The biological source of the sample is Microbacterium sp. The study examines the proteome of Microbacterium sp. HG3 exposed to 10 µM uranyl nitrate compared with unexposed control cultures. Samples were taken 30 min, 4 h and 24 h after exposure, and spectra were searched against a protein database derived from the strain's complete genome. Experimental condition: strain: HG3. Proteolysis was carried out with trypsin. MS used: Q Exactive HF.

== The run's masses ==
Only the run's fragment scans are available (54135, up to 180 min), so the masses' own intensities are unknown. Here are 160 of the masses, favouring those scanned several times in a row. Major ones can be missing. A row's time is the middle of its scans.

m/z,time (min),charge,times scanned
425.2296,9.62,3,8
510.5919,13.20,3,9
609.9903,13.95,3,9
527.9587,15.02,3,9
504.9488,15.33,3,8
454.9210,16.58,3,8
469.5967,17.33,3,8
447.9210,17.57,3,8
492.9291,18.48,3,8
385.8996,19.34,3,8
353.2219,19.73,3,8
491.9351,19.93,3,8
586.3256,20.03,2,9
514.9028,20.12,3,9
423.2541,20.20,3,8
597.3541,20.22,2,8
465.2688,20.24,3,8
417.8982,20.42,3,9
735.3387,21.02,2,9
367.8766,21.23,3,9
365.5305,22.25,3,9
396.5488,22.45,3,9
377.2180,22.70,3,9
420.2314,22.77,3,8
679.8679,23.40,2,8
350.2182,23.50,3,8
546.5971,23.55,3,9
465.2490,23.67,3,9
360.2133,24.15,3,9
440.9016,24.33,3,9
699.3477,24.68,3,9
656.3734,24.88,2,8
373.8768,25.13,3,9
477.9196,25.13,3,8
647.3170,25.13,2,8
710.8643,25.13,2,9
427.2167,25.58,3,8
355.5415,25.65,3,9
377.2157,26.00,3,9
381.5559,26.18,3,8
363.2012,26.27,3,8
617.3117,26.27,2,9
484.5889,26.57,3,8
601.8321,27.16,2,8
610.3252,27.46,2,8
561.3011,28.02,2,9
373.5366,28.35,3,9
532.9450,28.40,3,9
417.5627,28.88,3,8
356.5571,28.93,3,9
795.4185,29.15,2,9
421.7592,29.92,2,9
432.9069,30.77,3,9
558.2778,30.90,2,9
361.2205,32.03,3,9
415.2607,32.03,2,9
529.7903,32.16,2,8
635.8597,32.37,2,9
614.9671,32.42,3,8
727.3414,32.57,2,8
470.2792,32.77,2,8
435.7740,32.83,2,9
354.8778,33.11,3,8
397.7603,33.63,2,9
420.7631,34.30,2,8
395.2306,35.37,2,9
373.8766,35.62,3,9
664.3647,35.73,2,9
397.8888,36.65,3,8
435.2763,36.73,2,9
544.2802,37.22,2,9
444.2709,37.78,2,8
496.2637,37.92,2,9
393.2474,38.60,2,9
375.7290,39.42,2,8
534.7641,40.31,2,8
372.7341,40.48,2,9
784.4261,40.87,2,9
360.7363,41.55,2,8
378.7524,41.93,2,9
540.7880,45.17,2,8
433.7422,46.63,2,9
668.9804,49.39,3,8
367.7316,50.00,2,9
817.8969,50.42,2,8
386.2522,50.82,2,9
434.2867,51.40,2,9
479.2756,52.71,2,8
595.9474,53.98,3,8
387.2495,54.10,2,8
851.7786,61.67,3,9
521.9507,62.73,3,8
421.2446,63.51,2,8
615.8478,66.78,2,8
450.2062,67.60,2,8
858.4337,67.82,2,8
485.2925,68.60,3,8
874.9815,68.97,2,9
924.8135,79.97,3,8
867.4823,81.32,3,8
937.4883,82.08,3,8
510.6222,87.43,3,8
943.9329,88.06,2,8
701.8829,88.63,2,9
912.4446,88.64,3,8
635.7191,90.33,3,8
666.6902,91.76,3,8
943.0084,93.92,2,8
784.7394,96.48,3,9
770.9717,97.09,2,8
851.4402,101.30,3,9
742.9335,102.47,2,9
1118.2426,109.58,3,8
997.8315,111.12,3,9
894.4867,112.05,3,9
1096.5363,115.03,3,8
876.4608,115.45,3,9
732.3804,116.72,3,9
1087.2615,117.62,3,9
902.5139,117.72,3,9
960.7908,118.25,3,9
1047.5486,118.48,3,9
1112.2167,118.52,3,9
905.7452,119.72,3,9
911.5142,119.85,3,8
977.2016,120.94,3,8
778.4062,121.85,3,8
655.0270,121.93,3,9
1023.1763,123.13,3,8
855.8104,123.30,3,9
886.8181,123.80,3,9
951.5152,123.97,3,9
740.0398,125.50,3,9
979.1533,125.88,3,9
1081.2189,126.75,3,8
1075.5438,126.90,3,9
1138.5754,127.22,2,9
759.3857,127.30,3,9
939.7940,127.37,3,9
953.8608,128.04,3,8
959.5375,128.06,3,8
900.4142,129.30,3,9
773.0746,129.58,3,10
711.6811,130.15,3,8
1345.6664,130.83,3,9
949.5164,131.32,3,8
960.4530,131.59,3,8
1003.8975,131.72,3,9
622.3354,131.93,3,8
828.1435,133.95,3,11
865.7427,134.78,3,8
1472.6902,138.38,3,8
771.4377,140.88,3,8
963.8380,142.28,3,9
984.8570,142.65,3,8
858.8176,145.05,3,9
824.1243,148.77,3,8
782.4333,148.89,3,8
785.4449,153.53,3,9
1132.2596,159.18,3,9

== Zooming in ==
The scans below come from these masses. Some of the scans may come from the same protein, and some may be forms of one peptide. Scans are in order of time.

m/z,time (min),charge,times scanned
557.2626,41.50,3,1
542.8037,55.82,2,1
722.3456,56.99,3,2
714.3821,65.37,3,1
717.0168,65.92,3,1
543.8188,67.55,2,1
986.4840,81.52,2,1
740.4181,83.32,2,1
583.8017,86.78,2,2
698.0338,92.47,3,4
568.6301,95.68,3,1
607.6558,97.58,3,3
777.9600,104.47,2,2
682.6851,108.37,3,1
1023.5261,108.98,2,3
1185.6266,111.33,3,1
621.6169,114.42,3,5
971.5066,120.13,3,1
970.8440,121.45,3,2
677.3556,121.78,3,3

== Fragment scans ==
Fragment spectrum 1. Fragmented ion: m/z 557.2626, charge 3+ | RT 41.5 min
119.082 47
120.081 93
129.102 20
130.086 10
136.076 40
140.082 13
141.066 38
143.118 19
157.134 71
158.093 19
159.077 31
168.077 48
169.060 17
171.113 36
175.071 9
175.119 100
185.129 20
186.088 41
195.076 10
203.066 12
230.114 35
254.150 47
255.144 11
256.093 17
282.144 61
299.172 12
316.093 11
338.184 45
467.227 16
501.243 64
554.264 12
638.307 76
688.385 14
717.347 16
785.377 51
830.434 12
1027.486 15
Candidate peptides: {"QGLADSANQFHYYR": "99%"}
From: FAD-dependent oxidoreductase (F6W70_01855, A0AAD3X4I5, Microbacterium maritypicum)
Fragment matches:
120.08 imm. F
136.08 imm. Y
141.07 int. SA-H2O
143.12 int. GL-CO
157.13 int. LA-CO
158.09 a2
159.08 int. SA
168.08 b2-H2O
169.06 b2-NH3
171.11 int. GL
175.07 int. DS-CO
175.12 y1
185.13 int. LA
186.09 b2
203.07 int. DS
282.14 b3-NH3
299.17 b3
338.18 y2
467.23 b5-H2O
501.24 y3
554.26 b6-H2O
638.31 y4
785.38 y5
1027.49 y7

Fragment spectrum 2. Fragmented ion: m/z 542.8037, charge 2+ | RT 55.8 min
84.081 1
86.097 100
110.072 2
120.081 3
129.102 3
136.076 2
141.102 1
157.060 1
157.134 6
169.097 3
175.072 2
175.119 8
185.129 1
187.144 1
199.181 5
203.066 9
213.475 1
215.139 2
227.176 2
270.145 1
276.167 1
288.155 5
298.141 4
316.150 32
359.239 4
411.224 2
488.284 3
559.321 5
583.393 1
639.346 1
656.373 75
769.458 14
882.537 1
Candidate peptides: {"SDILPAELAR": "99%"}
From: Isoprenyl transferase (NMQ05_12120, A0ACD4BAP9, Microbacterium maritypicum)
Fragment matches:
86.10 imm. L/I
141.10 int. PA-CO
157.13 int. LA-CO
169.10 int. PA
175.07 a2
175.12 y1
185.13 int. LA
199.18 int. IL-CO
203.07 b2
227.18 int. IL
288.16 a3
298.14 b3-H2O
316.15 b3
359.24 y3
411.22 b4-H2O
488.28 y4
559.32 y5
639.35 y6-NH3
656.37 y6
769.46 y7
882.54 y8

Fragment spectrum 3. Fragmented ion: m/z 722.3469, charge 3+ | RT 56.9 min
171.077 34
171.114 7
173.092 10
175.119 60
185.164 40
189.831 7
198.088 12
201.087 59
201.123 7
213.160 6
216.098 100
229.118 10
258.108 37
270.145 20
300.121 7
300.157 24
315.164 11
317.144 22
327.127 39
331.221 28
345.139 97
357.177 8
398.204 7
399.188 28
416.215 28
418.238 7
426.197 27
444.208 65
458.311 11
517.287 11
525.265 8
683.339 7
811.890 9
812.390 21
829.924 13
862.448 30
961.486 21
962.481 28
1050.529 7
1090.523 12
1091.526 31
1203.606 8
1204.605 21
Candidate peptides: {"SGAEVVAADFSPGM[Oxidation]LAEGERR": "90%"}
From: Demethylmenaquinone methyltransferase (menG, A0AAD3X311, Microbacterium maritypicum)
Fragment matches:
171.11 int. VA
173.09 int. AE-CO
175.12 y1
198.09 b3-H2O
201.09 int. AE
201.12 int. EV-CO
216.10 b3
229.12 int. EV
258.11 int. GAE
300.16 int. AEV
317.14 a4
327.13 b4-H2O
331.22 y2
345.14 b4
357.18 int. GAEV
416.22 a5
426.20 b5-H2O
444.21 b5
517.29 y4
525.27 b6-H2O
683.34 y12(2+)
811.89 y15(2+)

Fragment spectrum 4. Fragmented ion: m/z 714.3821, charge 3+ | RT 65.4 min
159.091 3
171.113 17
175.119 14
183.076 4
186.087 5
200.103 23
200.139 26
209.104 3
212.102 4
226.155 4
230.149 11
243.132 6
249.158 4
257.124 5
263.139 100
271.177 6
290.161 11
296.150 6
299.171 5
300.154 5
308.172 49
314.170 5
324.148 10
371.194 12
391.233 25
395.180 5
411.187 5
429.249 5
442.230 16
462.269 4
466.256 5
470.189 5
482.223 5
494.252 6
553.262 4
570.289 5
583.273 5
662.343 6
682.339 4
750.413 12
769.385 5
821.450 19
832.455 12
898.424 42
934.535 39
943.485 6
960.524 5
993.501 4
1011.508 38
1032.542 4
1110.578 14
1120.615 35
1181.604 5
Candidate peptides: {"AGATKPNEEIVAQGLEAAKPF": "99%"}
Fragment matches:
171.11 int. VA
186.09 int. QG
200.10 b3
200.14 int. AK
212.10 int. PN
226.16 int. KP
230.15 int. TK
243.13 int. EI
257.12 int. AQG
263.14 y2
271.18 int. AAK
299.17 int. VAQ
300.15 int. GLE
314.17 int. LEA
371.19 int. GLEA
391.23 y3
429.25 b5
462.27 y4
470.19 int. PNEE
583.27 int. PNEEI
662.34 y6
682.34 int. PNEEIV
769.39 b8
832.46 y8
898.42 b9
943.49 y9-NH3
960.52 y9
993.50 b10-H2O
1011.51 b10
1110.58 b11
1181.60 b12

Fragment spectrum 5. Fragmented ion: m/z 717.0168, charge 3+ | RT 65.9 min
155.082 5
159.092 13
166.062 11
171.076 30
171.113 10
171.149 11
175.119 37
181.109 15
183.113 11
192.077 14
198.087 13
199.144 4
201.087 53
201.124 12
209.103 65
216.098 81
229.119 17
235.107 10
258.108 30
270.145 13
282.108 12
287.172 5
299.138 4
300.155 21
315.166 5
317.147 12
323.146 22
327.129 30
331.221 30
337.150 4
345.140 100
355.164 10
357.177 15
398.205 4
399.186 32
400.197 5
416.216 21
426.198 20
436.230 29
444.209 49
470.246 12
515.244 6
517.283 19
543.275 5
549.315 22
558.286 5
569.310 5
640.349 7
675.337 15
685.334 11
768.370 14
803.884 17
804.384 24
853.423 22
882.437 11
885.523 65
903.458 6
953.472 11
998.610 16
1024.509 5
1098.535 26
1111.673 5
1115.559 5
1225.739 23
Compared with scan 3, the neutral mass is about 15.99 Da lighter. Recurring here: scan 3's b3, b4, b5, y1, y2 and y4. Moved by the same mass, divided by the ion's charge: scan 3's y12(2+) to 675.34, y15(2+) to 803.88.
Candidate peptides: {"SGAEVVAADFSPGMLAEGERR": "99%"}
From: Demethylmenaquinone methyltransferase (menG, A0AAD3X311, Microbacterium maritypicum)
Fragment matches:
175.12 y1
198.09 b3-H2O
216.10 b3
258.11 int. GAE
300.16 int. AEV
317.15 a4
327.13 b4-H2O
331.22 y2
345.14 b4
357.18 int. GAEV
416.22 a5
426.20 b5-H2O
444.21 b5
470.25 int. PGMLA
517.28 y4
543.28 b6
558.29 y10(2+)
675.34 y12(2+)
768.37 y14(2+)
803.88 y15(2+)
804.38 y15(2+) iso1
853.42 y16(2+)
1098.54 y10-NH3
1115.56 y10
Probably co-isolated: VHYVADWQQAADYTASVAR [z=3] - b3 400.20, b6 685.33, y8 882.44, y9 953.47, y10 1024.51

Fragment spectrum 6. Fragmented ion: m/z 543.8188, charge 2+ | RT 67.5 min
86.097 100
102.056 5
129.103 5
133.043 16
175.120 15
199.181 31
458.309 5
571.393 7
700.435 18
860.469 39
Candidate peptides: {"ILC[Carbamidomethyl]ELAVLR": "99%"}
Fragment matches:
86.10 imm. L/I
102.06 imm. E
133.04 imm. C(cam)
175.12 y1
199.18 a2
458.31 y4
571.39 y5
700.44 y6
860.47 y7

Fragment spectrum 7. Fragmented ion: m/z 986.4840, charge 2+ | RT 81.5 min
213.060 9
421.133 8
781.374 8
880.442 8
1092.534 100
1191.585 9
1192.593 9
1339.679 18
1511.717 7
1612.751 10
Candidate peptides: {"QHC[Carbamidomethyl]DILIAGVVSDEM[Oxidation]LR": "60%", "VLM[Oxidation]TGDFVPDVETGATFR as its M+1 isotope": "15%", "something unlisted": "25%"}
Another sequence also explains some of the peaks.
From: Adenylyltransferase/cytidyltransferase family protein (NMQ05_02675, A0ACD4B7J6, Microbacterium maritypicum), if the peptide is right
Fragment matches, taking the likeliest candidate:
880.44 b7
1092.53 y10

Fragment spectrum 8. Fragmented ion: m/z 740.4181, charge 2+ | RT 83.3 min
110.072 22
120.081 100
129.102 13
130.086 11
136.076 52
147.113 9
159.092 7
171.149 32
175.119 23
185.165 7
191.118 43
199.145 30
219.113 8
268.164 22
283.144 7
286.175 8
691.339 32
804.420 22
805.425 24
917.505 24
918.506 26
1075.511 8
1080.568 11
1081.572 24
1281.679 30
Candidate peptides: {"VVSLYLLSSDNLR as its M+1 isotope": "99%"}
From: Isoprenyl transferase (NMQ05_12120, A0ACD4BAP9, Microbacterium maritypicum)
Fragment matches:
136.08 imm. Y
171.15 a2
175.12 y1
199.15 b2
268.16 b3-H2O
286.18 b3
691.34 y6
804.42 y7
805.43 y7 iso1
917.51 y8
918.51 y8 iso1
1080.57 y9
1081.57 y9 iso1

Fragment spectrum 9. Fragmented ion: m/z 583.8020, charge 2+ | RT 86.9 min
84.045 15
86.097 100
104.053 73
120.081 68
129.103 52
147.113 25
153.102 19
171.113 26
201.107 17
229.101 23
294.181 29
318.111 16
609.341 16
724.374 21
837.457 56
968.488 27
Candidate peptides: {"TPMLDMALFK": "99%"}
Fragment matches:
86.10 imm. L/I
104.05 imm. M
120.08 imm. F
129.10 y1-H2O
147.11 y1
171.11 a2
201.11 int. PM-CO
229.10 int. PM
294.18 y2
318.11 int. DMA
609.34 y5
724.37 y6
837.46 y7
968.49 y8

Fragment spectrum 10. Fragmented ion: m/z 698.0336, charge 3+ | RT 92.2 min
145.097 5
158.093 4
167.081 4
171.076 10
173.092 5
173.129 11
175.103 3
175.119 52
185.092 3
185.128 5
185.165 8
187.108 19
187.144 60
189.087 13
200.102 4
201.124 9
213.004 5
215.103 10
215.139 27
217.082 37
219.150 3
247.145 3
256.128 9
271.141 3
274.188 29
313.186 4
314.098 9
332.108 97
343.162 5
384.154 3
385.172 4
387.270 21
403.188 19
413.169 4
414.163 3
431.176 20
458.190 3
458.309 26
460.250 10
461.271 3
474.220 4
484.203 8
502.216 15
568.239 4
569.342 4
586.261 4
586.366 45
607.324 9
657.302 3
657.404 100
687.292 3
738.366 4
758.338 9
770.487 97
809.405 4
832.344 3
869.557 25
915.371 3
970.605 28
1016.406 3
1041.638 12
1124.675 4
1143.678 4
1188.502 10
Candidate peptides: {"GADVRTYAGGSAIDTAQLAVR": "45%", "something unlisted": "55%"}
Fragment matches:
158.09 y1-NH3
175.12 y1
274.19 y2
313.19 int. AQL
343.16 b4
458.31 y4
569.34 y5-NH3
586.37 y5
657.40 y6

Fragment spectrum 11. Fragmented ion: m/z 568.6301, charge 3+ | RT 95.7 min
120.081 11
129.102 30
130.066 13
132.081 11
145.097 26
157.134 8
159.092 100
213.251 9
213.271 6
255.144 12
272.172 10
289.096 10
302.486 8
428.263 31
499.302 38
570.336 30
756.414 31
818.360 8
Candidate peptides: {"C[Carbamidomethyl]GAVMIEALWAAGVPR as its M+3 isotope": "90%"}
Fragment matches:
159.09 imm. W
255.14 y2-NH3
272.17 y2
289.10 b3
428.26 y4
499.30 y5
570.34 y6
756.41 y7

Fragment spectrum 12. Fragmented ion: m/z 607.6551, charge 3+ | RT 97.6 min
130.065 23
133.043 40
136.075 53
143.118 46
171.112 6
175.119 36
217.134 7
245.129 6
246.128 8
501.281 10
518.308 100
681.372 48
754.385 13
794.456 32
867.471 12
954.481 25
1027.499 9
Candidate peptides: {"GIGPKDWLC[Carbamidomethyl]LYPFVR": "99%"}
Fragment matches:
133.04 imm. C(cam)
136.08 imm. Y
143.12 a2
171.11 b2
175.12 y1
217.13 int. PF-CO
245.13 int. PF
501.28 y4-NH3
518.31 y4
681.37 y5
754.39 b7
794.46 y6
867.47 b8
954.48 y7
1027.50 b9

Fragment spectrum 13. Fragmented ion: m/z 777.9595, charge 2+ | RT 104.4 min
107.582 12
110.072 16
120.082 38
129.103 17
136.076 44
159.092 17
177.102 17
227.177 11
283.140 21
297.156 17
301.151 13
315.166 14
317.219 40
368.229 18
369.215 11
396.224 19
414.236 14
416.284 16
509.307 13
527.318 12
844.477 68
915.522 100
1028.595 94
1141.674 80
Candidate peptides: {"VGGSILLAGEELVGLK": "90%"}
Fragment matches:
129.10 a2
227.18 int. IL
283.14 b4-H2O
301.15 b4
315.17 int. GGSI
317.22 y3
396.22 b5-H2O
414.24 b5
416.28 y4
509.31 b6-H2O
527.32 b6
844.48 y8
915.52 y9
1028.60 y10
1141.67 y11

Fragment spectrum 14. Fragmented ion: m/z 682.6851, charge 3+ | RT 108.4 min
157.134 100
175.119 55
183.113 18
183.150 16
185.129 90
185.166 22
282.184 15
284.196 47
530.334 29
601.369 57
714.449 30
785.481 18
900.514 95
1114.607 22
Candidate peptides: {"ALVADVESM[Oxidation]DVDALAEIIR": "99%"}
Fragment matches:
157.13 a2
175.12 y1
185.13 b2
284.20 b3
530.33 y4
601.37 y5
714.45 y6
785.48 y7
900.51 y8
1114.61 y10

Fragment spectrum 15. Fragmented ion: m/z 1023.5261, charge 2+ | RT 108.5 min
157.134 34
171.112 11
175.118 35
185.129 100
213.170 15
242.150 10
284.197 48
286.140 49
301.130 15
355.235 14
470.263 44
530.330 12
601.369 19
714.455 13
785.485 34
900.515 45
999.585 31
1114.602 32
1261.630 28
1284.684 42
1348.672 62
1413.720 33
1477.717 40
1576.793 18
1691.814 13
The same neutral mass as scan 14, in a different charge state and at about the same time. Shared peaks include that scan's b3, y1, y4, y5, y6, y7, y8 and y10.
Candidate peptides: {"ALVADVESM[Oxidation]DVDALAEIIR": "99%"}
Fragment matches:
157.13 a2
171.11 int. VA
175.12 y1
185.13 b2
284.20 b3
286.14 int. VAD
355.24 b4
470.26 b5
530.33 y4
601.37 y5
714.46 y6
785.49 y7
900.52 y8
999.59 y9
1114.60 y10
1261.63 y11
1284.68 y12-CH4SO
1348.67 y12
1413.72 y13-CH4SO
1477.72 y13
1576.79 y14
1691.81 y15

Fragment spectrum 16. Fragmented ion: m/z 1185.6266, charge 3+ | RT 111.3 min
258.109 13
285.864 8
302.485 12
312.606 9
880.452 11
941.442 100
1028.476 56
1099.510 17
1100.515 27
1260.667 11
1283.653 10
Candidate peptides: {"AVYPSSVIM[Oxidation]NVVPAQVAGVQEIALASPPQSDQGGR as its M+3 isotope": "50%", "something unlisted": "50%"}
Fragment matches:
258.11 y5-NH3(2+)
941.44 y9
1028.48 y10
1099.51 y11
1100.52 y11 iso1
1283.65 y13

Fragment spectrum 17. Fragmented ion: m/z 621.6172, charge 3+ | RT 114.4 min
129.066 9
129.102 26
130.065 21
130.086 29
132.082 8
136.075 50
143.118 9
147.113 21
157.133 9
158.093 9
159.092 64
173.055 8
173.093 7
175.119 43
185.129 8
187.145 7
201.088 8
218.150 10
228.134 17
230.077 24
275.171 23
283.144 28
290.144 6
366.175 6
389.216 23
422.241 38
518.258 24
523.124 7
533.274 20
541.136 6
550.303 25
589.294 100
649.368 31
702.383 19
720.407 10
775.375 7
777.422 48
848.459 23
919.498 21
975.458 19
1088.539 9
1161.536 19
Candidate peptides: not identified

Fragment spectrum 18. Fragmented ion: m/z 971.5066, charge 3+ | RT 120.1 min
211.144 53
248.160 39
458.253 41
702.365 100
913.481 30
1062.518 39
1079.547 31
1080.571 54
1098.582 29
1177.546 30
Candidate peptides: {"LTIWM[Oxidation]HPAIPLILAFDGATMPEIDTK as its M+2 isotope": "55%", "something unlisted": "45%"}
Fragment matches:
211.14 int. IP
248.16 y2
458.25 y4-H2O
702.37 y6
1062.52 y10
1177.55 y11

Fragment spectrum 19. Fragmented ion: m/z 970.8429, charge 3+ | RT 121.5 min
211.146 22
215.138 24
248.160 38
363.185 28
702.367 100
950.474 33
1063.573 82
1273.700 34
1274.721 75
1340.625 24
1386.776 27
Candidate peptides: {"LTIWMHPAIPLILAFDGATM[Oxidation]PEIDTK": "90%"}
Fragment matches:
215.14 b2
248.16 y2
363.19 y3
702.37 y6
950.47 b8
1063.57 b9
1273.70 b11
1340.63 y12
1386.78 b12

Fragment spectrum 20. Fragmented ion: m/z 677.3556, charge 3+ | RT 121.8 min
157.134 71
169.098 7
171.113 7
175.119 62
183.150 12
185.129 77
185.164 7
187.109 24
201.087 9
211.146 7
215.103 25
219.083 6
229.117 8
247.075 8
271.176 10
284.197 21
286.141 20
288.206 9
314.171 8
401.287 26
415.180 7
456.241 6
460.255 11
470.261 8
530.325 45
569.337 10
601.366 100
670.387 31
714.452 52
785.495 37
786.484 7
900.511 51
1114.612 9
Against scan 14, this peptide measures about 15.99 Da lighter. Recurring here: that scan's b3, y1, y4, y5, y6, y7, y8 and y10.
Candidate peptides: {"ALVADVESMDVDALAEIIR": "99%"}
Fragment matches:
157.13 a2
171.11 int. VA
175.12 y1
185.13 b2
187.11 int. DV-CO
201.09 int. AE
215.10 int. DV
229.12 int. VE
247.08 int. MD
271.18 y2-NH3
284.20 b3
286.14 int. VAD
288.21 y2
314.17 int. LAE
401.29 y3
415.18 int. ADVE
470.26 b5
530.33 y4
601.37 y5
714.45 y6
785.50 y7
900.51 y8
1114.61 y10

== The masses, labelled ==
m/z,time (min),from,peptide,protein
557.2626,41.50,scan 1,QGLADSANQFHYYR,FAD-dependent oxidoreductase (A0AAD3X4I5)
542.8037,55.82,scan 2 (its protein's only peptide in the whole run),SDILPAELAR,Isoprenyl transferase (A0ACD4BAP9) (rests on one peptide)
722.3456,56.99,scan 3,SGAEVVAADFSPGM[Oxidation]LAEGERR,menG
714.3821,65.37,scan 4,AGATKPNEEIVAQGLEAAKPF,-
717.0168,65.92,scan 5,SGAEVVAADFSPGMLAEGERR,menG
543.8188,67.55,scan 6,ILC[Carbamidomethyl]ELAVLR,-
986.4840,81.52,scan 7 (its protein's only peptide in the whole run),QHC[Carbamidomethyl]DILIAGVVSDEM[Oxidation]LR (uncertain),"Adenylyltransferase/cytidyltransferase family protein (A0ACD4B7J6), if the peptide is right (rests on one peptide)"
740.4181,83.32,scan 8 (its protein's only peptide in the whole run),VVSLYLLSSDNLR as its M+1 isotope,Isoprenyl transferase (A0ACD4BAP9) (rests on one peptide)
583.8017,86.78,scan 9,TPMLDMALFK,-
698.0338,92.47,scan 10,GADVRTYAGGSAIDTAQLAVR (only a guess),-
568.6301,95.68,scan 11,C[Carbamidomethyl]GAVMIEALWAAGVPR as its M+3 isotope,-
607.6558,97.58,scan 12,GIGPKDWLC[Carbamidomethyl]LYPFVR,-
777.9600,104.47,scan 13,VGGSILLAGEELVGLK,-
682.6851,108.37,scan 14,ALVADVESM[Oxidation]DVDALAEIIR,-
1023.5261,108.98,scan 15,ALVADVESM[Oxidation]DVDALAEIIR,-
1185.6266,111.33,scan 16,AVYPSSVIM[Oxidation]NVVPAQVAGVQEIALASPPQSDQGGR as its M+3 isotope (uncertain),-
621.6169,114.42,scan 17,unassigned,-
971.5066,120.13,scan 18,LTIWM[Oxidation]HPAIPLILAFDGATMPEIDTK as its M+2 isotope (uncertain),-
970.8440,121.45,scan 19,LTIWMHPAIPLILAFDGATM[Oxidation]PEIDTK,-
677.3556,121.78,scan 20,ALVADVESMDVDALAEIIR,-

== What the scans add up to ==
- Scans 2 and 8: 2 peptides of Isoprenyl transferase (NMQ05_12120, A0ACD4BAP9, Microbacterium maritypicum). These scans cover residues 76-88 and 123-132 of its 259 residues.